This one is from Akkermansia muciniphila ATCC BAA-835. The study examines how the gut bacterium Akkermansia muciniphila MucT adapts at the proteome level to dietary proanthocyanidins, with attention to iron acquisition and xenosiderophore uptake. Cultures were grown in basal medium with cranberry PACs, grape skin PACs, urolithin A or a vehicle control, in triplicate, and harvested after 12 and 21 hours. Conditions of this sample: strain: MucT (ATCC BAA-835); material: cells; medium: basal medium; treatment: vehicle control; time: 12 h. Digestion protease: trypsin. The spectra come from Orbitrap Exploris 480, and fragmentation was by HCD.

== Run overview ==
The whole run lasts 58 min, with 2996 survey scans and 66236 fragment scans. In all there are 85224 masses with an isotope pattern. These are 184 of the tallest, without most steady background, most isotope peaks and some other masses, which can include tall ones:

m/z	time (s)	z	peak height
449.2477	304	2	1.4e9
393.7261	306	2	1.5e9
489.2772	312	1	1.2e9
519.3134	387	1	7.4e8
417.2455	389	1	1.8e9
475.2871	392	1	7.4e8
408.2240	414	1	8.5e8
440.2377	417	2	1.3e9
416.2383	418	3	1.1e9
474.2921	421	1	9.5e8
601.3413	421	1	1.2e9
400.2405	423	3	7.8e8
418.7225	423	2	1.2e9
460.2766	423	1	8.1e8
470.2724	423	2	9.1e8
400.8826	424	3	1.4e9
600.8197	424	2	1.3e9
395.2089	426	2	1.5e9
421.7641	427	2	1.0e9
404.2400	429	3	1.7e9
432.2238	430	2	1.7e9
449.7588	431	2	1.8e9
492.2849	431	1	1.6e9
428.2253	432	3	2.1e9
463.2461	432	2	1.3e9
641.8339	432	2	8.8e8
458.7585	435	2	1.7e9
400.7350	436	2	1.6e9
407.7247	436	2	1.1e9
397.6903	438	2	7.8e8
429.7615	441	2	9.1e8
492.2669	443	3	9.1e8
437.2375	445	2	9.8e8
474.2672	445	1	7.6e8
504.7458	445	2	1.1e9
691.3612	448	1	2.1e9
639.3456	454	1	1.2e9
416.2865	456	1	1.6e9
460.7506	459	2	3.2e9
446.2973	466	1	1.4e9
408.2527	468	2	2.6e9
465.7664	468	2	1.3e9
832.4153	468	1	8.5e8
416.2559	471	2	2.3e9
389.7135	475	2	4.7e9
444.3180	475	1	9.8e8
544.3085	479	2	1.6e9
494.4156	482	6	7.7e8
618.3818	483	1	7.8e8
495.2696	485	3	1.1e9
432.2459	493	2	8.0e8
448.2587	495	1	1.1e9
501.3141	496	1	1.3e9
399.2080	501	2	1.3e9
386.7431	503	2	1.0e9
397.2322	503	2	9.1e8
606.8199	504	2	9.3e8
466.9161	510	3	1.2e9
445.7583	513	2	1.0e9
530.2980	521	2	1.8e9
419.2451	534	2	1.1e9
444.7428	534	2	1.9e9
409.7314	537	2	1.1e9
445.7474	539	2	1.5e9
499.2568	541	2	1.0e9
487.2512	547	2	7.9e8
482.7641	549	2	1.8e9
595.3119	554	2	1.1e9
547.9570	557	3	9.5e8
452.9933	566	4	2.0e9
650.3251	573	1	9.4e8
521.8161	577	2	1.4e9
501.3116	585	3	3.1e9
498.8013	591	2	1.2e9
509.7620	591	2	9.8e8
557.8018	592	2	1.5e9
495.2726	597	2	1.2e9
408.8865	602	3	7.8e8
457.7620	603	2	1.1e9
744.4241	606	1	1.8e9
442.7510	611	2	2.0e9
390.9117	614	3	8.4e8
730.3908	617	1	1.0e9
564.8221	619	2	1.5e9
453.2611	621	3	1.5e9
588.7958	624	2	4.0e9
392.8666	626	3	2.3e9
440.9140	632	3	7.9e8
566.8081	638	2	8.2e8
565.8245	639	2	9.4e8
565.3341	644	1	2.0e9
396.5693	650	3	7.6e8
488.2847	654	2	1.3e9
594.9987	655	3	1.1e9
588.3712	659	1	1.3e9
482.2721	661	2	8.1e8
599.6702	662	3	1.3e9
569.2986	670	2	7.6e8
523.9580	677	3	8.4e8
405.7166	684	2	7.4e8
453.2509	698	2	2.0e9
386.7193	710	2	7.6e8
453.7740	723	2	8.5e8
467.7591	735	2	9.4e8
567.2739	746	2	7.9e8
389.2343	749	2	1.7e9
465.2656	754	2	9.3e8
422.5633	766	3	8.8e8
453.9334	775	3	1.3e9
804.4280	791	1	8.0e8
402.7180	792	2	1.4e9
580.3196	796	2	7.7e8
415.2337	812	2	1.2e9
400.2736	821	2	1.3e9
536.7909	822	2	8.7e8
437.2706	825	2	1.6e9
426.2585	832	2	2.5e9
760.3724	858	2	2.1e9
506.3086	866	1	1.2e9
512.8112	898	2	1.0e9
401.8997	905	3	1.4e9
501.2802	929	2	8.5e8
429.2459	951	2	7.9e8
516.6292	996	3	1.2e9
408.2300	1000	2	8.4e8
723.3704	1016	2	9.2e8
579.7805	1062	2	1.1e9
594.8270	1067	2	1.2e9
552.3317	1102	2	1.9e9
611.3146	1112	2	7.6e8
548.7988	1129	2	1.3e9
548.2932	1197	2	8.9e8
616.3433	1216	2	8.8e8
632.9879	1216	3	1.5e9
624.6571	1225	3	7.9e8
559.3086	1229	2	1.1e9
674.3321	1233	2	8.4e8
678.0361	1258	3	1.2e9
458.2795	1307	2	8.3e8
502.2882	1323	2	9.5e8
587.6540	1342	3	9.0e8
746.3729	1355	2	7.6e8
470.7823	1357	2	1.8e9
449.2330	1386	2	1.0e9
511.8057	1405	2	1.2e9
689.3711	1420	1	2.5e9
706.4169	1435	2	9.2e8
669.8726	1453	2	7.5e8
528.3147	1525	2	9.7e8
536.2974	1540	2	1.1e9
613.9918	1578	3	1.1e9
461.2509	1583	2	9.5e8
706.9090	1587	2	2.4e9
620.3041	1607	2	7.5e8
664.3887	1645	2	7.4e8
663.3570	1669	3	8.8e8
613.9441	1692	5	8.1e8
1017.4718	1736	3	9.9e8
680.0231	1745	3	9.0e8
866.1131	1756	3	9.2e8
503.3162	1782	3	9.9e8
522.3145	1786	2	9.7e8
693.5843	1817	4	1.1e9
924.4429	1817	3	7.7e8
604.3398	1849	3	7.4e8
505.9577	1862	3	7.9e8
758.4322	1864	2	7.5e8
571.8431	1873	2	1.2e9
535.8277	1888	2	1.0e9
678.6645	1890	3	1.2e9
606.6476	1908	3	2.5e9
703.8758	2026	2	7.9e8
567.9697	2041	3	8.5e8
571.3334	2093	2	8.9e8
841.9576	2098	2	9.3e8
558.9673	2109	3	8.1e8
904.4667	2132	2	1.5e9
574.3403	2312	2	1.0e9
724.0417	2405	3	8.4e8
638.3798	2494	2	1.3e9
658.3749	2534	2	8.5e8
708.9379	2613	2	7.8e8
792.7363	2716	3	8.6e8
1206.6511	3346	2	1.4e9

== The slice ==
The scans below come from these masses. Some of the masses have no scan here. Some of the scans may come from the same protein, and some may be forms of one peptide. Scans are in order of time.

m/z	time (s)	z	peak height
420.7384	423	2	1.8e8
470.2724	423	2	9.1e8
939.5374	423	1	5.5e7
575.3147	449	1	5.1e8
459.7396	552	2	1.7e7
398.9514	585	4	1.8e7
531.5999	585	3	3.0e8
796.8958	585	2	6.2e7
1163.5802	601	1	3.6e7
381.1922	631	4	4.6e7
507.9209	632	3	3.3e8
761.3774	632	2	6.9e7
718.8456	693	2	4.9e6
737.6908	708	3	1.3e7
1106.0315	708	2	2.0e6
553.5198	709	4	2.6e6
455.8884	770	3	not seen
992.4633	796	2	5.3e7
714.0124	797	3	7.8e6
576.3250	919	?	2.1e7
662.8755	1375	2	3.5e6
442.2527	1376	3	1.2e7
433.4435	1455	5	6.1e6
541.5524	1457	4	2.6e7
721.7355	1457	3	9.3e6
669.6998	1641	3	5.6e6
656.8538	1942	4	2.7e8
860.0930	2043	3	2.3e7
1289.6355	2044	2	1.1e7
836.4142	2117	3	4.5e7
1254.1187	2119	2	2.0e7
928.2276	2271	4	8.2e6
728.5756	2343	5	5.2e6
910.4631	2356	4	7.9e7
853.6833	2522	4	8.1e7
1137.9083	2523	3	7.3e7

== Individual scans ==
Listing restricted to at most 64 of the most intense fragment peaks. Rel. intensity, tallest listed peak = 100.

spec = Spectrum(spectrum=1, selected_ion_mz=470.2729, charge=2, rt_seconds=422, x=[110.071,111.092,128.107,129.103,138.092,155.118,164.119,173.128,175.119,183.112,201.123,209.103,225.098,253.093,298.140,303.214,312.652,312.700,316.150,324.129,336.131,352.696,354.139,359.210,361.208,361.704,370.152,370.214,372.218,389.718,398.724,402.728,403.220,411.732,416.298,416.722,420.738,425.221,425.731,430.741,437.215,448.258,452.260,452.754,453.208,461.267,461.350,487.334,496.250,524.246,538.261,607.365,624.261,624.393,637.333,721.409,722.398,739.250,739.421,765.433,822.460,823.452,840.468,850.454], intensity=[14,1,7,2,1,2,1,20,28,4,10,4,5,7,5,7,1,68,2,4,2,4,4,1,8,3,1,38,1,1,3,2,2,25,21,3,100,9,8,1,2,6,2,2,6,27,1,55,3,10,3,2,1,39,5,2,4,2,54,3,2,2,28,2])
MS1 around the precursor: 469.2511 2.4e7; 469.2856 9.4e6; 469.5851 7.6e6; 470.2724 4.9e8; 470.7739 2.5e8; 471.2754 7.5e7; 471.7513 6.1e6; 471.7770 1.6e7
Interpreted peaks: 110.07 imm(H), 173.13 a2, 175.12 y1, 183.11 b2-H2O, 201.12 b2, 209.10 int(HA), 225.10 int(DH-CO), 253.09 int(DH), 298.14 b3-H2O, 303.21 y2, 312.70 y5^2, 316.15 b3, 324.13 int(DHA), 336.13 int(TDH-H2O), 354.14 int(TDH), 361.21 y6-H2O^2, 361.70 y6-NH3^2, 370.21 y6^2, 411.73 y7-H2O^2, 416.30 y3, 420.74 y7^2, 437.22 int(DHAL), 453.21 b4, 461.27 precursor-H2O^2, 487.33 y4, 496.25 a5, 524.25 b5, 607.37 y5-NH3, 624.39 y5, 637.33 b6, 721.41 y6-H2O, 722.40 y6-NH3, 739.42 y6, 822.46 y7-H2O, 840.47 y7
Peptide candidates:
  VTDHALKR | secure
From: Aminoglycoside phosphotransferase domain-containing protein (Amuc_0030, B2UL88)

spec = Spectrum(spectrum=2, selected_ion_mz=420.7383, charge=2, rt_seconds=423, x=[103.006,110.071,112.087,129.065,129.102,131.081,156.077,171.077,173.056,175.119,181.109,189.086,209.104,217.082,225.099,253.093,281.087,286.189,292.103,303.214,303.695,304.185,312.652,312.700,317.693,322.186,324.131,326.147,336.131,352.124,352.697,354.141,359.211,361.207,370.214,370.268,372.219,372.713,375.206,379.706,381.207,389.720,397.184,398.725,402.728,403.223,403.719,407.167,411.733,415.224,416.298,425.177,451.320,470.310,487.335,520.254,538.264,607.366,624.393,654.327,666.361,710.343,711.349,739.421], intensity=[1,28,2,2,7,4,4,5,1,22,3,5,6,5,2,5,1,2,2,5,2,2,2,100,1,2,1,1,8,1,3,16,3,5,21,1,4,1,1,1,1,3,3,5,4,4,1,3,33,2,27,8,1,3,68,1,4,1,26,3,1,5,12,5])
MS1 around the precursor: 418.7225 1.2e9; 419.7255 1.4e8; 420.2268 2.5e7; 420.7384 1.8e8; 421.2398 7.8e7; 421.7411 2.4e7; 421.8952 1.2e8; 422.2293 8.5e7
Relative to scan 1, this peptide measures about 99.07 Da lighter. The two peak together, so the shorter may have broken off the longer in the ion source. The peaks in common include that scan's y1, y2, y3, y4, y5, y5^2, y6 and y6^2. Moved by the same mass: scan 1's b3 to 217.08 (b2 here), b4 to 354.14 (b3 here), b5 to 425.18 (b4 here), b6 to 538.26 (b5 here).
Interpreted peaks: 110.07 imm(H), 112.09 imm(R-NH3), 175.12 y1, 181.11 int(HA-CO), 189.09 a2, 209.10 int(HA), 217.08 b2, 225.10 int(DH-CO), 253.09 int(DH), 286.19 y2-NH3, 303.21 y2, 304.19 y5-NH3^2, 312.70 y5^2, 322.19 int(HAL), 324.13 int(DHA), 326.15 a3, 336.13 b3-H2O, 354.14 b3, 361.21 y6-H2O^2, 370.21 y6^2, 397.18 a4, 407.17 b4-H2O, 411.73 precursor-H2O^2, 416.30 y3, 425.18 b4, 470.31 y4-NH3, 487.34 y4, 520.25 b5-H2O, 538.26 b5, 607.37 y5-NH3, 624.39 y5, 666.36 b6, 739.42 y6
Peptide candidates:
  TDHALKR | secure
From: Aminoglycoside phosphotransferase domain-containing protein (Amuc_0030, B2UL88)

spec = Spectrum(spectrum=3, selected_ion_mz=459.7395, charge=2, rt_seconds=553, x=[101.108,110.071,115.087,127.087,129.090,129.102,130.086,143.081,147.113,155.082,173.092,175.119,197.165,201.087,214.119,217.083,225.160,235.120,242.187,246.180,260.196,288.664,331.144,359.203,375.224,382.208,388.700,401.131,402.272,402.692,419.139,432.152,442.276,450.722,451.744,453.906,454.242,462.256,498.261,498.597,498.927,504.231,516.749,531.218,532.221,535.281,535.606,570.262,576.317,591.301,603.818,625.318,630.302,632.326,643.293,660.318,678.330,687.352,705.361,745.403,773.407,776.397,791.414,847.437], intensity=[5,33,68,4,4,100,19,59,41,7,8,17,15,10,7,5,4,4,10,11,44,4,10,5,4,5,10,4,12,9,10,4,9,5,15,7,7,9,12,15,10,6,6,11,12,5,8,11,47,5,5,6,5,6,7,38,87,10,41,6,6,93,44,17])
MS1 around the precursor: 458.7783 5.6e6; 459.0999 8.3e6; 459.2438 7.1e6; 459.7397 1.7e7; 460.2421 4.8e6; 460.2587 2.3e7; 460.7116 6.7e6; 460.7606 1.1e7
Interpreted peaks: none made
Peptide candidates: unassigned
A peptide near this m/z would explain some peaks: KISESDLK [z=2] - 147.11 y1, 242.19 b2, 260.20 y2, 375.22 y3, 462.26 y4, 591.30 y5, 660.32 b6, 678.33 y6, 773.41 b7, 791.41 y7

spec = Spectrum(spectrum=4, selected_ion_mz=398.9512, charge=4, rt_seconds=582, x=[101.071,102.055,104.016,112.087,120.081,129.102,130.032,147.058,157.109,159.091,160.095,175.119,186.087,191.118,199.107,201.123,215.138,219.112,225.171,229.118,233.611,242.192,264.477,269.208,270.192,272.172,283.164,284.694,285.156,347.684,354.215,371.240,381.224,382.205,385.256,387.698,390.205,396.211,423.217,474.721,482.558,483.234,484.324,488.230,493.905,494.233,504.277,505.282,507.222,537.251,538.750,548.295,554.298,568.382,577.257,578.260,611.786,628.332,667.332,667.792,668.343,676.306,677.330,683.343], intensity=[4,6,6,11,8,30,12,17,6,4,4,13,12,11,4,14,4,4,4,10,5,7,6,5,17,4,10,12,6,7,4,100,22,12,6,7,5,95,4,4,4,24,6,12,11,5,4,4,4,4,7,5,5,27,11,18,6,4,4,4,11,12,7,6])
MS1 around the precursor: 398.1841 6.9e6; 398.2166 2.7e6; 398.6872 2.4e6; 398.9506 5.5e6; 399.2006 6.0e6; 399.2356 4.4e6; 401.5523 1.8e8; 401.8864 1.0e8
Interpreted peaks: 101.07 imm(Q), 102.06 imm(E), 112.09 imm(R-NH3), 157.11 y1-H2O, 175.12 y1, 264.48 y6^3, 283.16 y4^2, 347.68 y5^2, 387.70 y6-NH3^2, 396.21 y6^2, 474.72 y7-NH3^2, 483.23 y7^2, 493.91 y11^3, 538.75 y8-NH3^2, 548.30 y4-NH3, 611.79 y9^2, 628.33 b5, 667.79 y10-NH3^2, 676.31 y10^2, 677.33 y5-NH3
Peptide candidates:
  LKEEQC[+71.0371]PEAYRR | probable
From: Aminoglycoside phosphotransferase domain-containing protein (Amuc_0030, B2UL88)

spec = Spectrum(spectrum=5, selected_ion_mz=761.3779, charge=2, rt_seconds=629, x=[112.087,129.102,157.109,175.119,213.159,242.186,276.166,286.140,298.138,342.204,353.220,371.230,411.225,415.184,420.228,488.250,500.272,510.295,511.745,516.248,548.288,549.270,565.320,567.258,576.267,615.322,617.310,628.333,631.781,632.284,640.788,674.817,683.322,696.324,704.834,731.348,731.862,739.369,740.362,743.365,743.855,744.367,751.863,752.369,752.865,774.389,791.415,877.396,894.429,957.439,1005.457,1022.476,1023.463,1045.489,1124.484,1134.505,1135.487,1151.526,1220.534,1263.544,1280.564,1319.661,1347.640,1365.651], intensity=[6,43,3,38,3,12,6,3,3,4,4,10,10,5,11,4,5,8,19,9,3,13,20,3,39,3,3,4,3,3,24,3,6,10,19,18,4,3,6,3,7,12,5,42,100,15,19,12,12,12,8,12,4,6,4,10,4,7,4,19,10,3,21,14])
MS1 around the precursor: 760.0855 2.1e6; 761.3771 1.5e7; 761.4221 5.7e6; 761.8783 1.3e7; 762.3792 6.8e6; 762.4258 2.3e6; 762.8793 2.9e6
Relative to scan 4, the neutral mass is about 71.03 Da lighter. Recurring here: scan 4's b5 and y1. Shifted by that mass, divided by the ion's charge: scan 4's y9^2 to 576.27, y10^2 to 640.79.
Interpreted peaks: 112.09 imm(R-NH3), 157.11 y1-H2O, 175.12 y1, 242.19 b2, 298.14 int(PEA), 353.22 b3-H2O, 371.23 b3, 500.27 b4, 511.75 y8^2, 548.29 y4-NH3, 565.32 y4, 567.26 y9-H2O^2, 576.27 y9^2, 628.33 b5, 631.78 y10-H2O^2, 632.28 y10-NH3^2, 640.79 y10^2, 696.32 y11-NH3^2, 704.83 y11^2, 731.35 b6, 752.37 precursor-H2O^2, 752.87 precursor-NH3^2, 774.39 y6-NH3, 791.42 y6, 877.40 y7-NH3, 894.43 y7, 957.44 b8, 1005.46 y8-NH3, 1022.48 y8, 1134.51 y9-NH3, 1151.53 y9, 1263.54 y10-NH3, 1280.56 y10, 1347.64 b11
Peptide candidates:
  LKEEQCPEAYRR | secure
From: Aminoglycoside phosphotransferase domain-containing protein (Amuc_0030, B2UL88)

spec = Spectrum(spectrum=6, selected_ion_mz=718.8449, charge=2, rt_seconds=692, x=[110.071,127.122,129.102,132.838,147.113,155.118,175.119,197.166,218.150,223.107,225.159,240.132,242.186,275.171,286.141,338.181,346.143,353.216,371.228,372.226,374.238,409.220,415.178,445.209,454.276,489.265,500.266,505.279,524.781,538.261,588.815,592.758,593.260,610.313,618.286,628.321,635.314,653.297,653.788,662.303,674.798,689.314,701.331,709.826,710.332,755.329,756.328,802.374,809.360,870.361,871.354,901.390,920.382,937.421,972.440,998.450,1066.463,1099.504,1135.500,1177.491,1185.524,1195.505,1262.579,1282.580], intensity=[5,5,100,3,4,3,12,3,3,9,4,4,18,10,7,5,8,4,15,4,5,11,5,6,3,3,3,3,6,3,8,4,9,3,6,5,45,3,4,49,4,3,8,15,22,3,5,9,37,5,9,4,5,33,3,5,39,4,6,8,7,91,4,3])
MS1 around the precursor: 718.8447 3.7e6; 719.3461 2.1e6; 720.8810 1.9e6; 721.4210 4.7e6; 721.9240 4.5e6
Against scan 5, this peptide measures about 85.07 Da lighter. The peaks in common include that scan's b2, b3, b4, b5 and y1. Moved by the same mass: scan 5's b11 to 1262.58 (b10 here), y7 to 809.36 (y6 here), y8 to 937.42 (y7 here), y9 to 1066.46 (y8 here), y10 to 1195.51 (y9 here).
Interpreted peaks: 175.12 y1, 225.16 b2-NH3, 242.19 b2, 338.18 y2, 353.22 b3-H2O, 371.23 b3, 409.22 y3, 500.27 b4, 538.26 y4, 610.31 b5-H2O, 618.29 y5-NH3, 628.32 b5, 635.31 y5, 653.30 y10-H2O^2, 653.79 y10-NH3^2, 662.30 y10^2, 710.33 precursor-NH3^2, 802.37 b6, 809.36 y6, 920.38 y7-NH3, 937.42 y7, 1066.46 y8, 1099.50 b9, 1177.49 y9-H2O, 1195.51 y9, 1262.58 b10
Peptide candidates:
  LKEEQC[+71.0371]PEAYR | probable
From: Aminoglycoside phosphotransferase domain-containing protein (Amuc_0030, B2UL88)

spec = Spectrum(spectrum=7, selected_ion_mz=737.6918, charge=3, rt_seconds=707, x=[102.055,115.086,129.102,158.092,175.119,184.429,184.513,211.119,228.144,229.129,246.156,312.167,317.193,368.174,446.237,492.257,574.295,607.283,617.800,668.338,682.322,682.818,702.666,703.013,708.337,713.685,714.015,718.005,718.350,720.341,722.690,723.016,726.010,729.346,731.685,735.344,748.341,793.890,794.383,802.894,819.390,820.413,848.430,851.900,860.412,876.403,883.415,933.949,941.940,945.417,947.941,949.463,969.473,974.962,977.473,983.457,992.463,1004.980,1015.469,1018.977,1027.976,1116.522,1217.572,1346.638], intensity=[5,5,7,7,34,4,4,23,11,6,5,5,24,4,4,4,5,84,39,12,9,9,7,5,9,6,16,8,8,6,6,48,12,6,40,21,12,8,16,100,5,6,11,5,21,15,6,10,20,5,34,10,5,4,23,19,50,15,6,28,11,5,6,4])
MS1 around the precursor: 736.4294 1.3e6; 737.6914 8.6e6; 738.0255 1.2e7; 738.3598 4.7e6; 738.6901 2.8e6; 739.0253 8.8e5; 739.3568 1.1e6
Interpreted peaks: 102.06 imm(E), 158.09 y1-NH3, 175.12 y1, 211.12 b2-NH3, 228.14 b2, 229.13 y2-NH3, 246.16 y2, 312.17 b3-NH3, 317.19 y3, 368.17 b6^2, 446.24 y4, 492.26 b4, 574.30 y5, 607.28 b5, 617.80 y10^2, 668.34 b11^2, 682.32 y11^2, 682.82 y11^2+i, 714.02 y17^3, 731.69 precursor-H2O^3, 735.34 b6, 748.34 y6, 793.89 y13-H2O^2, 794.38 y13-NH3^2, 802.89 y13^2, 819.39 b13^2, 848.43 b7, 851.90 y14-NH3^2, 860.41 y14^2, 876.40 y7, 883.42 b14^2, 941.94 y15^2, 947.94 b15^2, 977.47 b8, 983.46 b16^2, 992.46 y16^2, 1015.47 y8-NH3, 1018.98 b17^2, 1116.52 y9-NH3, 1217.57 y10-NH3
Peptide candidates:
  ARTYDQIETTRQC[+71.0371]QEAAR | probable
From: Aminoglycoside phosphotransferase domain-containing protein (Amuc_0030, B2UL88)

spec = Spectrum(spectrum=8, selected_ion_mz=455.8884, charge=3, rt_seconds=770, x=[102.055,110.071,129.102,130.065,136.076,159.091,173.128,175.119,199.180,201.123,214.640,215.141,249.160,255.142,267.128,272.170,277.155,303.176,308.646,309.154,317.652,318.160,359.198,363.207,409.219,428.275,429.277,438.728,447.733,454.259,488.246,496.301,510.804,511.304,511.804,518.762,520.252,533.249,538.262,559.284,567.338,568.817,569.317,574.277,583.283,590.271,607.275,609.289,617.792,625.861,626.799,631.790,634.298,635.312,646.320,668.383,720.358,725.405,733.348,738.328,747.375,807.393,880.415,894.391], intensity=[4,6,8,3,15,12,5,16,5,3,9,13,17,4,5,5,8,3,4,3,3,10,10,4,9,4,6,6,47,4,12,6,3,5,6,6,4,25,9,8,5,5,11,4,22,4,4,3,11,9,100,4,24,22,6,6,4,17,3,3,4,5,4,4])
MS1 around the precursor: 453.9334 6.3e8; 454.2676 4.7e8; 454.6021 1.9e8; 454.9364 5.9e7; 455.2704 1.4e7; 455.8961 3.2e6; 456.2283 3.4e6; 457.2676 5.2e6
Relative to scan 6, this peptide measures about 71.03 Da lighter. Recurring here: that scan's y1, y3, y4 and y5. Moved by the same mass: scan 6's y6 to 738.33.
Interpreted peaks: 102.06 imm(E), 136.08 imm(Y), 175.12 y1, 309.15 y5-H2O^2, 318.16 y5^2, 409.22 y3, 520.25 y4-H2O, 538.26 y4, 635.31 y5, 738.33 y6
Peptide candidates:
  LKEEQCPEAYR | secure
From: Aminoglycoside phosphotransferase domain-containing protein (Amuc_0030, B2UL88)
Probably co-isolated: LSERFSSAESPR [z=3] - 201.12 b2, 272.17 y2, 488.25 y4, 559.28 y5, 646.32 y6, 733.35 y7, 880.42 y8

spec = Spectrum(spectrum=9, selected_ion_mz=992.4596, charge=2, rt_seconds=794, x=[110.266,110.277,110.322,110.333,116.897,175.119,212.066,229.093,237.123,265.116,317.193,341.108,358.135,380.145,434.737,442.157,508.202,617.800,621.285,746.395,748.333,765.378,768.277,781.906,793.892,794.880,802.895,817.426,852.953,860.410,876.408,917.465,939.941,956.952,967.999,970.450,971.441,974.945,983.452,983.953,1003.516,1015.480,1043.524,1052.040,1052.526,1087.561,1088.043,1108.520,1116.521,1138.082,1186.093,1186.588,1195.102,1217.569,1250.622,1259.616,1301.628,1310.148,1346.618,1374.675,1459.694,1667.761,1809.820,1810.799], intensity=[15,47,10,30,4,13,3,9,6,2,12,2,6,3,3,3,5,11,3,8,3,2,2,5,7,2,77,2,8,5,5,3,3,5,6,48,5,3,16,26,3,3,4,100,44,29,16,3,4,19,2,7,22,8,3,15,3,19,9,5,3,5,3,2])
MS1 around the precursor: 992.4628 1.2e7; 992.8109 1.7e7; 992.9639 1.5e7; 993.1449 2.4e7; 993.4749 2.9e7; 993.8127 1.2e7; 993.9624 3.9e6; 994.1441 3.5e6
Compared with scan 7, the neutral mass is about 227.15 Da lighter. The peaks in common include that scan's y1, y3, y6, y7, y10^2, y13^2 and y14^2. Moved by the same mass: scan 7's b5 to 380.15 (b3 here), b6 to 508.20 (b4 here), b7 to 621.29 (b5 here).
Interpreted peaks: 175.12 y1, 237.12 a2, 265.12 b2, 317.19 y3, 380.15 b3, 508.20 b4, 617.80 y10^2, 621.29 b5, 748.33 y6, 793.89 y13-H2O^2, 802.90 y13^2, 860.41 y14^2, 876.41 y7, 983.45 precursor-H2O^2, 983.95 precursor-NH3^2, 1015.48 y8-NH3, 1108.52 b9, 1116.52 y9-NH3, 1217.57 y10-NH3, 1346.62 y11-NH3, 1459.69 y12-NH3, 1667.76 b13, 1809.82 b15
Peptide candidates:
  TYDQIETTRQC[+71.0371]QEAAR | favoured
From: Aminoglycoside phosphotransferase domain-containing protein (Amuc_0030, B2UL88), if the peptide is right

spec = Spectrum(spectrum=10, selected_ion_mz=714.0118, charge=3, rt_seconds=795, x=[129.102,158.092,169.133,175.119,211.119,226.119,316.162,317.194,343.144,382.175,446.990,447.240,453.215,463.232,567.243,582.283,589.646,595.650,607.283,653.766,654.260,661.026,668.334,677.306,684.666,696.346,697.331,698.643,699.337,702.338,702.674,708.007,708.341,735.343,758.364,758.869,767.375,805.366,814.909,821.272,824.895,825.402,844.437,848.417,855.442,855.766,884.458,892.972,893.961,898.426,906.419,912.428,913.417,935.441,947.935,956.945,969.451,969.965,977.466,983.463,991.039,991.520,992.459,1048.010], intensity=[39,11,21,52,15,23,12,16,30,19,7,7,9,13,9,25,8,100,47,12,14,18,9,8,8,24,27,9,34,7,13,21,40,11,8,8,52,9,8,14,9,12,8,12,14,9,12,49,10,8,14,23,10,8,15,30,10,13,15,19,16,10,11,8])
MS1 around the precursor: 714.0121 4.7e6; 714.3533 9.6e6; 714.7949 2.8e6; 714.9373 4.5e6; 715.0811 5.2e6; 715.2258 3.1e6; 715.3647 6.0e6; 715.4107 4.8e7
Relative to scan 7, the neutral mass is about 71.04 Da lighter. The peaks in common include scan 7's b5, b6, b7, b8, b11^2, y1 and y3. Moved by the same mass, divided by the ion's charge: that scan's b15^2 to 912.43, b16^2 to 947.94, b17^2 to 983.46, y6 to 677.31, y7 to 805.37.
Interpreted peaks: 158.09 y1-NH3, 175.12 y1, 211.12 b2-NH3, 317.19 y3, 582.28 y10^2, 607.28 b5, 668.33 b11^2, 677.31 y6, 708.01 precursor-H2O^3, 708.34 precursor-NH3^3, 735.34 b6, 758.36 y13-H2O^2, 758.87 y13-NH3^2, 767.38 y13^2, 805.37 y7, 824.90 y14^2, 825.40 y14^2+i, 848.42 b7, 906.42 y15^2, 912.43 b15^2, 947.94 b16^2, 956.95 y16^2, 977.47 b8, 983.46 b17^2
Peptide candidates:
  ARTYDQIETTRQCQEAAR | secure
From: Aminoglycoside phosphotransferase domain-containing protein (Amuc_0030, B2UL88)

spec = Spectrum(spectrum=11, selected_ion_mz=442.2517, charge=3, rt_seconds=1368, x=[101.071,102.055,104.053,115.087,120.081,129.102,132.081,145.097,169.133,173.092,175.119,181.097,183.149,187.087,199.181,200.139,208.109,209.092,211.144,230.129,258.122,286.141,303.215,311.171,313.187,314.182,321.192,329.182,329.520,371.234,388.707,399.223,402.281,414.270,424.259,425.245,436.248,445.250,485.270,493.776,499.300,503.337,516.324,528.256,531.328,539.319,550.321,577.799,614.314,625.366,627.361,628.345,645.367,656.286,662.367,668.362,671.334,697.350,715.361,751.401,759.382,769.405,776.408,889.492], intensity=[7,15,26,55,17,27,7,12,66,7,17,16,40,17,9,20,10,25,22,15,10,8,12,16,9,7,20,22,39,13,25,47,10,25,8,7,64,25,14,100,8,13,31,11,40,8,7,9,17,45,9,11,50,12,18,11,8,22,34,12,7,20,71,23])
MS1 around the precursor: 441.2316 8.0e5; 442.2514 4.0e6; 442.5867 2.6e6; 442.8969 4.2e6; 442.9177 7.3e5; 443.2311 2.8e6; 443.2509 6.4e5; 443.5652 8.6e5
Interpreted peaks: 101.07 a1, 102.06 imm(E), 104.05 imm(M), 175.12 y1, 183.15 int(PI-CO), 208.11 b2-H2O, 209.09 b2-NH3, 211.14 int(PI), 303.22 y2, 314.18 y5-H2O^2, 321.19 b3-H2O, 329.52 y8^3, 388.71 y6^2, 402.28 y3, 445.25 y7^2, 493.78 y8^2, 499.30 y4-NH3, 516.32 y4, 531.33 b5-H2O, 550.32 y9^2, 627.36 y5-H2O, 628.35 y5-NH3, 645.37 y5, 662.37 b6-H2O, 759.38 y6-NH3, 776.41 y6, 889.49 y7
Peptide candidates:
  QPIPLMENVKR | secure
From: Aminoglycoside phosphotransferase domain-containing protein (Amuc_0030, B2UL88)

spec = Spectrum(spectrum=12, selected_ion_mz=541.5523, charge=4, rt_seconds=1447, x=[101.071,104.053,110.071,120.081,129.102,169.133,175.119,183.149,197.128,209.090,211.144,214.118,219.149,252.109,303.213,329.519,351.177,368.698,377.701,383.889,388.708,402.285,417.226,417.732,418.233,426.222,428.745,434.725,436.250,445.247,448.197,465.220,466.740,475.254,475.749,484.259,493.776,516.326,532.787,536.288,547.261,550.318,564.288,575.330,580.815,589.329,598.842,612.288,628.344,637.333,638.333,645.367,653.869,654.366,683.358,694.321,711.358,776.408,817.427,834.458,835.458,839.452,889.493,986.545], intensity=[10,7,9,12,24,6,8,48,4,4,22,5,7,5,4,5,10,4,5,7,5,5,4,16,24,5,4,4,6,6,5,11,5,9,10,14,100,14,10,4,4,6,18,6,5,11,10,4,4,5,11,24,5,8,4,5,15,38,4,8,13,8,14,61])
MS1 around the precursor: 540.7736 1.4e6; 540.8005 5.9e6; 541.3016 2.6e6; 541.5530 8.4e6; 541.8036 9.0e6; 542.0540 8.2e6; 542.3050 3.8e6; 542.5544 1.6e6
Against scan 11, this peptide measures about 838.45 Da heavier. The peaks in common include scan 11's y5, y6, y6^2, y7, y7^2, y8^2, y8^3 and y9^2.
Interpreted peaks: 101.07 imm(Q), 104.05 imm(M), 110.07 imm(H), 120.08 imm(F), 175.12 y1, 183.15 int(PI-CO), 211.14 int(PI), 214.12 b2, 252.11 int(NH), 303.21 y2, 329.52 y8^3, 351.18 b3, 388.71 y6^2, 402.29 y3, 445.25 y7^2, 448.20 b4-NH3, 465.22 b4, 475.25 b8-H2O^2, 475.75 b8-NH3^2, 484.26 b8^2, 493.78 y8^2, 516.33 y4, 532.79 b9^2, 547.26 b5-NH3, 550.32 y9^2, 564.29 b5, 580.82 b10-NH3^2, 589.33 b10^2, 598.84 y10^2, 628.34 y5-NH3, 645.37 y5, 653.87 y11-H2O^2, 654.37 y11-NH3^2, 683.36 a6, 711.36 b6, 776.41 y6, 839.45 b7, 889.49 y7, 986.55 y8
Peptide candidates:
  VNHNVFKQPIPLMENVKR | secure
From: Aminoglycoside phosphotransferase domain-containing protein (Amuc_0030, B2UL88)

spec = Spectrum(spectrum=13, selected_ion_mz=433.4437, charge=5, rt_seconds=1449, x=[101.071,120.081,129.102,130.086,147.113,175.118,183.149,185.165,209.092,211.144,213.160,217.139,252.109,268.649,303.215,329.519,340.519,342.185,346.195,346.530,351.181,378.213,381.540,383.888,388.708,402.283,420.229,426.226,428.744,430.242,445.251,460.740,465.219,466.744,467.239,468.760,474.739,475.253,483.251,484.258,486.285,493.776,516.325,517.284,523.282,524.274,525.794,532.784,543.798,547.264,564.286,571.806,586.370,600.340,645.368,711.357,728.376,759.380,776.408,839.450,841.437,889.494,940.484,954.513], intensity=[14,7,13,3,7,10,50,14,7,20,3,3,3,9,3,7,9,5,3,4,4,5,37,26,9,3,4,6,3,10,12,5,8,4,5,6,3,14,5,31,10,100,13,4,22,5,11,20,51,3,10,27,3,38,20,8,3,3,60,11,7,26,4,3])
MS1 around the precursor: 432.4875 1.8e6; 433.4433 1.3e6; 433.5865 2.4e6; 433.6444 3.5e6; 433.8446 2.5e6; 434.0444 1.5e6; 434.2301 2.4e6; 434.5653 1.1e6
The same neutral mass as scan 12, in a different charge state and at about the same time. The peaks in common include that scan's y4, y5, y6, y6^2, y7, y7^2, y8^2 and y8^3.
Interpreted peaks: 101.07 imm(Q), 120.08 imm(F), 175.12 y1, 183.15 int(PI-CO), 211.14 int(PI), 252.11 int(NH), 303.22 y2, 329.52 y8^3, 342.19 int(PLM), 351.18 b3, 388.71 y6^2, 402.28 y3, 420.23 b7^2, 445.25 y7^2, 465.22 b4, 475.25 b8-H2O^2, 484.26 b8^2, 493.78 y8^2, 516.33 y4, 524.27 b9-NH3^2, 532.78 b9^2, 547.26 b5-NH3, 564.29 b5, 645.37 y5, 711.36 b6, 759.38 y6-NH3, 776.41 y6, 839.45 b7, 889.49 y7
Peptide candidates:
  VNHNVFKQPIPLMENVKR | secure
From: Aminoglycoside phosphotransferase domain-containing protein (Amuc_0030, B2UL88)

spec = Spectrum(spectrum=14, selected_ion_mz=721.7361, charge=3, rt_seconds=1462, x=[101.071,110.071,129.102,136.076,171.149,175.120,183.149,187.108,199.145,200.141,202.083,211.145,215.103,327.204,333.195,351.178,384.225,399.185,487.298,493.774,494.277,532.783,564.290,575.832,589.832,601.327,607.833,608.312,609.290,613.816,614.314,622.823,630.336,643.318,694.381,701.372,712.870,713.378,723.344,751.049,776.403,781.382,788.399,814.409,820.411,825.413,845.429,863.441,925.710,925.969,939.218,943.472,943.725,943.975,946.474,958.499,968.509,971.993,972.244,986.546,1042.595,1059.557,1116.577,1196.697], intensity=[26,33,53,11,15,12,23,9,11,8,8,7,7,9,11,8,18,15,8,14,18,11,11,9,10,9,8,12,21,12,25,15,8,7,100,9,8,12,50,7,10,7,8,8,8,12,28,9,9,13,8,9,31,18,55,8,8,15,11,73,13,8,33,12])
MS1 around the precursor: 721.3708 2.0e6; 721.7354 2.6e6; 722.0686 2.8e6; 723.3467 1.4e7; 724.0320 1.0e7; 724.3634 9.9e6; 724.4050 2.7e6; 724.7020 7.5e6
Same neutral mass as scan 13, in a different charge state and at about the same time. Shared peaks include scan 13's b3, b5, b9^2, y1, y6 and y8^2.
Interpreted peaks: 101.07 imm(Q), 110.07 imm(H), 175.12 y1, 351.18 b3, 493.77 y8^2, 532.78 b9^2, 564.29 b5, 589.83 y10-H2O^2, 776.40 y6, 986.55 y8, 1196.70 y10
Peptide candidates:
  VNHNVFKQPIPLMENVKR | probable
From: Aminoglycoside phosphotransferase domain-containing protein (Amuc_0030, B2UL88)

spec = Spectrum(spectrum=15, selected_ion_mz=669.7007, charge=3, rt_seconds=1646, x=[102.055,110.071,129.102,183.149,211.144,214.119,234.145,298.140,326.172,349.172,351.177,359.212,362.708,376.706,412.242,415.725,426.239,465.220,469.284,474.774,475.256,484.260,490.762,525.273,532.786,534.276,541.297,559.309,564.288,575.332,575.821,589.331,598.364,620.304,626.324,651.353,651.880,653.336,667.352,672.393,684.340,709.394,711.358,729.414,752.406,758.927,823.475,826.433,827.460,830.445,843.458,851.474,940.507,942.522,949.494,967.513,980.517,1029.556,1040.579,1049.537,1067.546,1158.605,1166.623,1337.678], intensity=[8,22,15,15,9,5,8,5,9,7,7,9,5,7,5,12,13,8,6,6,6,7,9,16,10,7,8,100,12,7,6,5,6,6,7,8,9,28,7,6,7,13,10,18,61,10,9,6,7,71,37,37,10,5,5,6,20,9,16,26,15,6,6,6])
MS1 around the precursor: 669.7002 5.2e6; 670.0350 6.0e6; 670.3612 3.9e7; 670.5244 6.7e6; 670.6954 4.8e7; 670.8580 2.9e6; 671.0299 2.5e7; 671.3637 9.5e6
Against scan 12, the neutral mass is about 156.10 Da lighter. Shared peaks include scan 12's b2, b3, b4, b5, b6, b8^2, b9^2 and b10^2. Shifted by that mass, divided by the ion's charge: that scan's y6 to 620.30 (y5 here), y8 to 830.45 (y7 here), y8^2 to 415.73 (y7^2 here).
Interpreted peaks: 102.06 imm(E), 110.07 imm(H), 129.10 y1-H2O, 214.12 b2, 351.18 b3, 415.73 y7^2, 465.22 b4, 475.26 b8-H2O^2, 484.26 b8^2, 532.79 b9^2, 564.29 b5, 575.82 y10-H2O^2, 589.33 b10^2, 620.30 y5, 684.34 int(PLMENV), 711.36 b6, 830.45 y7, 949.49 b8-H2O, 967.51 b8, 1040.58 y9
Peptide candidates:
  VNHNVFKQPIPLMENVK | secure
From: Aminoglycoside phosphotransferase domain-containing protein (Amuc_0030, B2UL88)
Probably co-isolated: AGVRPGDVVESVNGIPLDSK [z=3] - 234.15 y2, 349.17 y3, 559.31 y5, 653.34 b7, 672.39 y6, 729.41 y7, 752.41 b8, 843.46 y8, 851.47 b9, 942.52 y9, 980.52 b10, 1029.56 y10, 1067.55 b11, 1158.61 y11, 1166.62 b12, 1337.68 b14

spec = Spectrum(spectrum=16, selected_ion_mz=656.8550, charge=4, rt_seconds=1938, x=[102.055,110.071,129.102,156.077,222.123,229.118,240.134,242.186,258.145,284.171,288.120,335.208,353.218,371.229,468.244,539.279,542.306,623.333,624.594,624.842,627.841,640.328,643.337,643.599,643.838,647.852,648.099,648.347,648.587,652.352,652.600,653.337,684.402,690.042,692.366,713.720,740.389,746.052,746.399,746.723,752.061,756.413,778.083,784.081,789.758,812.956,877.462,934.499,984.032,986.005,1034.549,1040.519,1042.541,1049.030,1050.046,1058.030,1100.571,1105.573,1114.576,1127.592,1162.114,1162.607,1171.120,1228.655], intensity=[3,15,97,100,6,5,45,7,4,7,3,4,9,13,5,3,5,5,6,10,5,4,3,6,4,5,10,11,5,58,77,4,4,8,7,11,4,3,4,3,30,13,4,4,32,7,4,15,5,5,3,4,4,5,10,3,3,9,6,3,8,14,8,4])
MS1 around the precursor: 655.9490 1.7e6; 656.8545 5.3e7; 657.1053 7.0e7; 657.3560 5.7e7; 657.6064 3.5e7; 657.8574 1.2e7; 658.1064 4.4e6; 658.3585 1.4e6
Interpreted peaks: none made
Peptide candidates: none found

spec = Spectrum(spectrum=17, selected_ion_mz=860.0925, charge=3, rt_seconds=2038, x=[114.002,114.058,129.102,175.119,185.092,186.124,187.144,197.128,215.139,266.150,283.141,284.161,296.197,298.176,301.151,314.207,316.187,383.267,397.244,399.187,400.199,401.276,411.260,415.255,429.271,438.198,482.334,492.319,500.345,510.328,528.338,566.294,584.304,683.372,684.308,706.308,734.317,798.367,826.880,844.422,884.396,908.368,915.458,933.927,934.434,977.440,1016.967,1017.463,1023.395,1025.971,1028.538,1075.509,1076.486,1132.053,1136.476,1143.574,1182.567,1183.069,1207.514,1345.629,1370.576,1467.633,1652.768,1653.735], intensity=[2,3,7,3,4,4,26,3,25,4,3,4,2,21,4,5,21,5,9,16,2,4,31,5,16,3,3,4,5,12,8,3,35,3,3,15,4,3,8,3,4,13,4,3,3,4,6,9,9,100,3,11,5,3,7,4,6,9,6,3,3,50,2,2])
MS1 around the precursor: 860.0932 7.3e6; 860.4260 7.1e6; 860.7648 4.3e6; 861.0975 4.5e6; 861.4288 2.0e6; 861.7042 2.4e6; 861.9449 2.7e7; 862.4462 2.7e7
Interpreted peaks: 175.12 y1, 185.09 int(PS), 186.12 int(GK), 187.14 a2, 197.13 b2-H2O, 215.14 b2, 266.15 int(VPS-H2O), 284.16 int(VPS), 296.20 int(TLV-H2O), 298.18 b3-H2O, 301.15 int(DGK), 314.21 int(TLV), 316.19 b3, 397.24 int(LVPS), 399.19 int(PSVD), 401.28 a4, 411.26 b4-H2O, 429.27 b4, 500.35 a5, 510.33 b5-H2O, 528.34 b5, 584.30 int(PSVDGK), 706.31 y5, 734.32 y12^2, 798.37 y13^2, 826.88 y14^2, 884.40 y15^2, 908.37 y7, 933.93 y16^2, 934.43 y16^2+i, 977.44 y17^2, 1016.97 y18-H2O^2, 1017.46 y18-NH3^2, 1023.40 y8, 1025.97 y18^2, 1075.51 y19^2, 1132.05 y20^2, 1136.48 y9, 1182.57 y21^2, 1183.07 y21^2+i, 1207.51 y10, 1370.58 y11, 1467.63 y12
Peptide candidates:
  TLTLVPSVDGKPYALDSDGNC[+71.0371]WR | favoured
From: Aminoglycoside phosphotransferase domain-containing protein (Amuc_0030, B2UL88), if the peptide is right

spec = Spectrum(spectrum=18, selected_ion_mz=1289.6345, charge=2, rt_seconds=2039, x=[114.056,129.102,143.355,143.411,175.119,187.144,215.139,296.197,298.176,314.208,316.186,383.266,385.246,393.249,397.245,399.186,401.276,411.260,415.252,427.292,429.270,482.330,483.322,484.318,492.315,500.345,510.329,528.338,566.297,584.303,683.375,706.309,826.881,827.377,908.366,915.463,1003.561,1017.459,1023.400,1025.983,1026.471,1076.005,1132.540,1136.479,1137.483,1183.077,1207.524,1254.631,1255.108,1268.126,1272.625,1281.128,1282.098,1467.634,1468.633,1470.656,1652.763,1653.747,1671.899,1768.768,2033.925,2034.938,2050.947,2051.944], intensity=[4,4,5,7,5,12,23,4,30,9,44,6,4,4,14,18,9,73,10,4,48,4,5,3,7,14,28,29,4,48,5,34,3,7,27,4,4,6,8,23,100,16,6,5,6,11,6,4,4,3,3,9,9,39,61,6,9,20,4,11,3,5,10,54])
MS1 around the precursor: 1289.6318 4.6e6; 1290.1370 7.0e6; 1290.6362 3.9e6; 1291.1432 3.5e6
Interpreted peaks: 175.12 y1, 187.14 a2, 215.14 b2, 296.20 int(TLV-H2O), 298.18 b3-H2O, 314.21 int(TLV), 316.19 b3, 397.25 int(LVPS), 399.19 int(PSVD), 401.28 a4, 411.26 b4-H2O, 427.29 int(LTLV), 429.27 b4, 500.35 a5, 510.33 b5-H2O, 528.34 b5, 584.30 int(PSVDGK), 706.31 y5, 826.88 y14^2, 908.37 y7, 1017.46 y18-NH3^2, 1023.40 y8, 1025.98 y18^2, 1136.48 y9, 1137.48 y9+i, 1207.52 y10, 1281.13 precursor-NH3^2, 1467.63 y12, 1468.63 y12+i, 1652.76 y14, 2033.93 y18-NH3, 2034.94 y18-NH3+i, 2050.95 y18
Peptide candidates:
  TLTLVPSVDGKPYALDSDGNC[+71.0371]WR | favoured
From: Aminoglycoside phosphotransferase domain-containing protein (Amuc_0030, B2UL88), if the peptide is right

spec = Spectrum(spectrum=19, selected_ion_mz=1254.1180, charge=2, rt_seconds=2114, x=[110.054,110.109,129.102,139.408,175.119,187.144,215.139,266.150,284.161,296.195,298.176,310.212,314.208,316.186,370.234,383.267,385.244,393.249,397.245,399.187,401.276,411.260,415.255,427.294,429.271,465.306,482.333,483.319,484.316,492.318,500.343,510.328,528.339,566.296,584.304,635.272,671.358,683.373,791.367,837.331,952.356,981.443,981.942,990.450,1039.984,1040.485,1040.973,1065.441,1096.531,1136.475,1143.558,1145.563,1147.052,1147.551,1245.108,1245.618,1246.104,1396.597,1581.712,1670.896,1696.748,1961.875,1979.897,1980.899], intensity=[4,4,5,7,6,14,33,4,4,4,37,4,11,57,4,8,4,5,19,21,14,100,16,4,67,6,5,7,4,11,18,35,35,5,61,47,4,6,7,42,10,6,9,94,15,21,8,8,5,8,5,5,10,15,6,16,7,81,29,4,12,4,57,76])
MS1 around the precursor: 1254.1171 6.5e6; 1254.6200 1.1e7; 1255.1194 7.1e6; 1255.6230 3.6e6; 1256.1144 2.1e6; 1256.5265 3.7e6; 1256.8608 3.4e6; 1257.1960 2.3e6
Interpreted peaks: 175.12 y1, 187.14 a2, 215.14 b2, 266.15 int(VPS-H2O), 284.16 int(VPS), 296.20 int(TLV-H2O), 298.18 b3-H2O, 310.21 int(LVP), 314.21 int(TLV), 316.19 b3, 397.25 int(LVPS), 399.19 int(PSVD), 401.28 a4, 411.26 b4-H2O, 427.29 int(LTLV), 429.27 b4, 500.34 a5, 510.33 b5-H2O, 528.34 b5, 584.30 int(PSVDGK), 635.27 y5, 837.33 y7, 952.36 y8, 981.44 y18-H2O^2, 981.94 y18-NH3^2, 990.45 y18^2, 1039.98 y19^2, 1040.49 y19^2+i, 1065.44 y9, 1096.53 y20^2, 1136.48 y10, 1147.05 y21^2, 1147.55 y21^2+i, 1245.11 precursor-H2O^2, 1245.62 precursor-H2O^2+i, 1396.60 y12, 1581.71 y14, 1670.90 b16, 1696.75 y15, 1961.88 y18-H2O, 1979.90 y18, 1980.90 y18+i
Peptide candidates:
  TLTLVPSVDGKPYALDSDGNCWR | secure
From: Aminoglycoside phosphotransferase domain-containing protein (Amuc_0030, B2UL88)

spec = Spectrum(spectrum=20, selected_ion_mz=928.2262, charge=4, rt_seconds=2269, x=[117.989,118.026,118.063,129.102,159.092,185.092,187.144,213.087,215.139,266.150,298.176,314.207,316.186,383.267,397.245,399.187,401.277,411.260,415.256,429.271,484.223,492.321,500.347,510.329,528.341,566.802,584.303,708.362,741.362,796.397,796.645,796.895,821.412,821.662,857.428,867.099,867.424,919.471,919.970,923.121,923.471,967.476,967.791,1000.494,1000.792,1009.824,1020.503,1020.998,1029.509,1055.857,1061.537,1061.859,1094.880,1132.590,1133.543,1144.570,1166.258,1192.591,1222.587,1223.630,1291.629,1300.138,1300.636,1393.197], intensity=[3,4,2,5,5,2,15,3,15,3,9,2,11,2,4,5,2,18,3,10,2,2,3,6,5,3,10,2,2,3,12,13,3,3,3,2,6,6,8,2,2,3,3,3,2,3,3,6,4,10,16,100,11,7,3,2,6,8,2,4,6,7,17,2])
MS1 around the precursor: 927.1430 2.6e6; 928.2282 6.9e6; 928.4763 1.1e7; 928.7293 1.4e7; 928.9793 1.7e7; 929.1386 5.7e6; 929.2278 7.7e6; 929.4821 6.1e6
Interpreted peaks: 159.09 imm(W), 187.14 a2, 215.14 b2, 266.15 y4^2, 298.18 b3-H2O, 314.21 int(TLV), 316.19 b3, 397.25 int(LVPS), 399.19 int(PSVD), 401.28 a4, 411.26 b4-H2O, 429.27 b4, 500.35 a5, 510.33 b5-H2O, 528.34 b5, 584.30 int(PSVDGK), 867.10 y21^3, 919.47 y14^2, 919.97 y14^2+i, 1020.50 y16^2, 1021.00 y16^2+i, 1061.54 y27^3, 1291.63 y21-NH3^2, 1300.14 y21^2, 1300.64 y21^2+i
Peptide candidates:
  TLTLVPSVDGKPYALDSDGNC[+71.0371]WRVYPFIERAR | outside chance
From: Aminoglycoside phosphotransferase domain-containing protein (Amuc_0030, B2UL88), if the peptide is right

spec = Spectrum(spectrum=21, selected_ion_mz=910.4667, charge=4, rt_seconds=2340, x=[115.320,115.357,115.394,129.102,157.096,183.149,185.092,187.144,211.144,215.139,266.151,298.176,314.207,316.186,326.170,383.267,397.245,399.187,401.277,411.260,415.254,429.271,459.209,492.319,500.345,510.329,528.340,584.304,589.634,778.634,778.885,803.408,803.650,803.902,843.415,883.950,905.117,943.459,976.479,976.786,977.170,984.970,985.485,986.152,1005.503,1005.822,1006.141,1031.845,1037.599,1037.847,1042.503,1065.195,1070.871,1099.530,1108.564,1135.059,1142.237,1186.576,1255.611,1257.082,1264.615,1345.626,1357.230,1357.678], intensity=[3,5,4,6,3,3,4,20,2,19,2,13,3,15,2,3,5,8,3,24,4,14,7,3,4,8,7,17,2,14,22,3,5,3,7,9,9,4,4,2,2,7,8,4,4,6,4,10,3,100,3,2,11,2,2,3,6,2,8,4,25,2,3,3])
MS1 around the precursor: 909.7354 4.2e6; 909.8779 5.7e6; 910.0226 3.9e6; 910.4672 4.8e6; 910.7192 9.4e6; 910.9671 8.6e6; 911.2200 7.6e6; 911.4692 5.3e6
Compared with scan 19, the neutral mass is about 1131.62 Da heavier. Recurring here: that scan's b2, b3, b4 and b5.
Interpreted peaks: 157.10 int(PS-CO), 185.09 int(PS), 187.14 a2, 215.14 b2, 266.15 y4^2, 298.18 b3-H2O, 314.21 int(TLV), 316.19 b3, 397.25 int(LVPS), 399.19 int(PSVD), 401.28 a4, 411.26 b4-H2O, 429.27 b4, 500.35 a5, 510.33 b5-H2O, 528.34 b5, 584.30 int(PSVDGK), 589.63 y14^3, 843.42 y21^3, 883.95 y14^2, 905.12 y23^3, 943.46 y24^3, 976.48 y25^3, 984.97 y16^2, 1005.50 y26^3, 1037.85 y27^3, 1042.50 y17^2, 1070.87 y28^3, 1108.56 y29^3, 1142.24 y30^3, 1255.61 y21-H2O^2, 1264.62 y21^2
Peptide candidates:
  TLTLVPSVDGKPYALDSDGNCWRVYPFIERAR | probable
From: Aminoglycoside phosphotransferase domain-containing protein (Amuc_0030, B2UL88)

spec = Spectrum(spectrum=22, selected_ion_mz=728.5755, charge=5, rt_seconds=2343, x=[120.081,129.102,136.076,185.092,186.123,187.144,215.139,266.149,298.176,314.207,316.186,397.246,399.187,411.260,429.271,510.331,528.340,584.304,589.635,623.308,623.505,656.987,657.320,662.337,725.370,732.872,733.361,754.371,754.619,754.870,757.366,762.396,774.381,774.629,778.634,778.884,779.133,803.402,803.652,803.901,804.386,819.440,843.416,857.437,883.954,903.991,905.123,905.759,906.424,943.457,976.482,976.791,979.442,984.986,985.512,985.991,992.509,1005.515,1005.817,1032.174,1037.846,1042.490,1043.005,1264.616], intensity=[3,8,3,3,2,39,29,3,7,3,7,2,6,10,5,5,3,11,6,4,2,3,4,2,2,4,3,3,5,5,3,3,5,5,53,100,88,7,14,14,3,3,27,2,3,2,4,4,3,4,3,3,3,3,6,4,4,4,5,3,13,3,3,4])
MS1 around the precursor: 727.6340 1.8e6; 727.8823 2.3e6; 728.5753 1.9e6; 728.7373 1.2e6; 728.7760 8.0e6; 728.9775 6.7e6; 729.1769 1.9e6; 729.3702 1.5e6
The same neutral mass as scan 21, in a different charge state and at about the same time. The peaks in common include scan 21's y16^2, y17^2, y21^2, y21^3, y23^3, y24^3, y25^3 and y27^3.
Interpreted peaks: 120.08 imm(F), 136.08 imm(Y), 187.14 a2, 215.14 b2, 266.15 y4^2, 298.18 b3-H2O, 314.21 int(TLV), 316.19 b3, 397.25 int(LVPS), 399.19 int(PSVD), 411.26 b4-H2O, 429.27 b4, 510.33 b5-H2O, 528.34 b5, 584.30 int(PSVDGK), 589.64 y14^3, 656.99 y16^3, 657.32 y16^3+i, 843.42 y21^3, 883.95 y14^2, 905.12 y23^3, 943.46 y24^3, 976.48 y25^3, 984.99 y16^2, 1037.85 y27^3, 1042.49 y17^2, 1264.62 y21^2
Peptide candidates:
  TLTLVPSVDGKPYALDSDGNCWRVYPFIERAR | probable
From: Aminoglycoside phosphotransferase domain-containing protein (Amuc_0030, B2UL88)

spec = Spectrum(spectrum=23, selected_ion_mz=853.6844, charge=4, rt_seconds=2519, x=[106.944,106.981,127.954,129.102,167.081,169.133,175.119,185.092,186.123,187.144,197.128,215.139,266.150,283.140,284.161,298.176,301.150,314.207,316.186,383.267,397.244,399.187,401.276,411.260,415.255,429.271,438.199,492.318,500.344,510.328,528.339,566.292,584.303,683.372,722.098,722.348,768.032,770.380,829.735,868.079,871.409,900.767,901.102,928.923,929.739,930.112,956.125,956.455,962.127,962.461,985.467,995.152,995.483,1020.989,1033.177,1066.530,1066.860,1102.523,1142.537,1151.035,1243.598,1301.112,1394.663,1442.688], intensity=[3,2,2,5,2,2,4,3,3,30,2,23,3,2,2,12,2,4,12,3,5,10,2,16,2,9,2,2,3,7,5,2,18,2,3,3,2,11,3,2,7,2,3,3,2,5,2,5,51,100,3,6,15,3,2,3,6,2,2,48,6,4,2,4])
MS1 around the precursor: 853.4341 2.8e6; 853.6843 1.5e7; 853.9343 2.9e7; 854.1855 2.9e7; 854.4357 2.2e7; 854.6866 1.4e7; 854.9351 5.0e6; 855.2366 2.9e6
Compared with scan 21, this peptide measures about 227.13 Da lighter. Shared peaks include scan 21's b2, b3, b4 and b5. Shifted by that mass, divided by the ion's charge: that scan's y14^2 to 770.38 (y12^2 here), y16^2 to 871.41 (y14^2 here), y17^2 to 928.92 (y15^2 here), y21^2 to 1151.04 (y19^2 here), y25^3 to 900.77 (y23^3 here).
Interpreted peaks: 167.08 int(PS-H2O), 175.12 y1, 185.09 int(PS), 186.12 int(GK), 187.14 a2, 197.13 b2-H2O, 215.14 b2, 266.15 int(VPS-H2O), 284.16 int(VPS), 298.18 b3-H2O, 301.15 int(DGK), 314.21 int(TLV), 316.19 b3, 397.24 int(LVPS), 399.19 int(PSVD), 401.28 a4, 411.26 b4-H2O, 429.27 b4, 500.34 a5, 510.33 b5-H2O, 528.34 b5, 584.30 int(PSVDGK), 770.38 y12^2, 871.41 y14^2, 900.77 y23^3, 901.10 y23^3+i, 928.92 y15^2, 962.13 y25^3, 962.46 y25^3+i, 985.47 y16^2, 995.15 y26^3, 995.48 y26^3+i, 1020.99 y17^2, 1066.53 y28^3, 1066.86 y28^3+i, 1102.52 y18^2, 1142.54 y19-NH3^2, 1151.04 y19^2, 1243.60 y21^2, 1301.11 y22^2, 1442.69 y25^2
Peptide candidates:
  TLTLVPSVDGKPYALDSDGNCWRVYPFIER | secure
From: Aminoglycoside phosphotransferase domain-containing protein (Amuc_0030, B2UL88)

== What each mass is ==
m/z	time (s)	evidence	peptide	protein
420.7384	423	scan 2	TDHALKR	Aminoglycoside phosphotransferase domain-containing protein (B2UL88)
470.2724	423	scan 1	VTDHALKR	Aminoglycoside phosphotransferase domain-containing protein (B2UL88)
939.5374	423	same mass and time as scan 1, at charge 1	VTDHALKR	Aminoglycoside phosphotransferase domain-containing protein (B2UL88)
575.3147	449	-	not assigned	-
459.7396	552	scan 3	not assigned	-
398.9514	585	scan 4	LKEEQC[+71.0371]PEAYRR	Aminoglycoside phosphotransferase domain-containing protein (B2UL88)
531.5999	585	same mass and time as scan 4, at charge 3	LKEEQC[+71.0371]PEAYRR	Aminoglycoside phosphotransferase domain-containing protein (B2UL88)
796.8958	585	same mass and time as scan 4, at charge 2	LKEEQC[+71.0371]PEAYRR	Aminoglycoside phosphotransferase domain-containing protein (B2UL88)
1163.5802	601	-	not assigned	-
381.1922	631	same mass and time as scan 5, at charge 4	LKEEQCPEAYRR	Aminoglycoside phosphotransferase domain-containing protein (B2UL88)
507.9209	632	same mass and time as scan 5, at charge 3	LKEEQCPEAYRR	Aminoglycoside phosphotransferase domain-containing protein (B2UL88)
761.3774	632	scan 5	LKEEQCPEAYRR	Aminoglycoside phosphotransferase domain-containing protein (B2UL88)
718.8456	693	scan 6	LKEEQC[+71.0371]PEAYR	Aminoglycoside phosphotransferase domain-containing protein (B2UL88)
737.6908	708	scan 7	ARTYDQIETTRQC[+71.0371]QEAAR	Aminoglycoside phosphotransferase domain-containing protein (B2UL88)
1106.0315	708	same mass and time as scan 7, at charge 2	ARTYDQIETTRQC[+71.0371]QEAAR	Aminoglycoside phosphotransferase domain-containing protein (B2UL88)
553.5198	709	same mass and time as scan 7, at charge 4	ARTYDQIETTRQC[+71.0371]QEAAR	Aminoglycoside phosphotransferase domain-containing protein (B2UL88)
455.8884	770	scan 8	LKEEQCPEAYR	Aminoglycoside phosphotransferase domain-containing protein (B2UL88)
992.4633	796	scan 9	TYDQIETTRQC[+71.0371]QEAAR (uncertain)	Aminoglycoside phosphotransferase domain-containing protein (B2UL88), if the peptide is right
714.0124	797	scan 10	ARTYDQIETTRQCQEAAR	Aminoglycoside phosphotransferase domain-containing protein (B2UL88)
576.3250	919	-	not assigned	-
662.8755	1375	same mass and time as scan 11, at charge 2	QPIPLMENVKR	Aminoglycoside phosphotransferase domain-containing protein (B2UL88)
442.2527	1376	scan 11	QPIPLMENVKR	Aminoglycoside phosphotransferase domain-containing protein (B2UL88)
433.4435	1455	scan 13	VNHNVFKQPIPLMENVKR	Aminoglycoside phosphotransferase domain-containing protein (B2UL88)
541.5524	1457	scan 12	VNHNVFKQPIPLMENVKR	Aminoglycoside phosphotransferase domain-containing protein (B2UL88)
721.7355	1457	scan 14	VNHNVFKQPIPLMENVKR	Aminoglycoside phosphotransferase domain-containing protein (B2UL88)
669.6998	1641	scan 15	VNHNVFKQPIPLMENVK	Aminoglycoside phosphotransferase domain-containing protein (B2UL88)
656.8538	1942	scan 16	not assigned	-
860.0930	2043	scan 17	TLTLVPSVDGKPYALDSDGNC[+71.0371]WR (uncertain)	Aminoglycoside phosphotransferase domain-containing protein (B2UL88), if the peptide is right
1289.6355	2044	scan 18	TLTLVPSVDGKPYALDSDGNC[+71.0371]WR (uncertain)	Aminoglycoside phosphotransferase domain-containing protein (B2UL88), if the peptide is right
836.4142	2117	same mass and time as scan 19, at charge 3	TLTLVPSVDGKPYALDSDGNCWR	Aminoglycoside phosphotransferase domain-containing protein (B2UL88)
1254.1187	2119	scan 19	TLTLVPSVDGKPYALDSDGNCWR	Aminoglycoside phosphotransferase domain-containing protein (B2UL88)
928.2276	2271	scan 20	TLTLVPSVDGKPYALDSDGNC[+71.0371]WRVYPFIERAR (only a guess)	Aminoglycoside phosphotransferase domain-containing protein (B2UL88), if the peptide is right
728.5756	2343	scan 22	TLTLVPSVDGKPYALDSDGNCWRVYPFIERAR	Aminoglycoside phosphotransferase domain-containing protein (B2UL88)
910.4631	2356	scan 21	TLTLVPSVDGKPYALDSDGNCWRVYPFIERAR	Aminoglycoside phosphotransferase domain-containing protein (B2UL88)
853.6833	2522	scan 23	TLTLVPSVDGKPYALDSDGNCWRVYPFIER	Aminoglycoside phosphotransferase domain-containing protein (B2UL88)
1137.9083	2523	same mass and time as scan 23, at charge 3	TLTLVPSVDGKPYALDSDGNCWRVYPFIER	Aminoglycoside phosphotransferase domain-containing protein (B2UL88)

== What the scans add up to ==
- Scans 1, 2, 4, 5, 6, 7, 8, 10, 11, 12, 13, 14, 15, 19, 21, 22 and 23: 11 peptides of Aminoglycoside phosphotransferase domain-containing protein (Amuc_0030, B2UL88). These scans cover residues 50-135 of its 364 residues. Scans 9, 17, 18 and 20 may belong here too.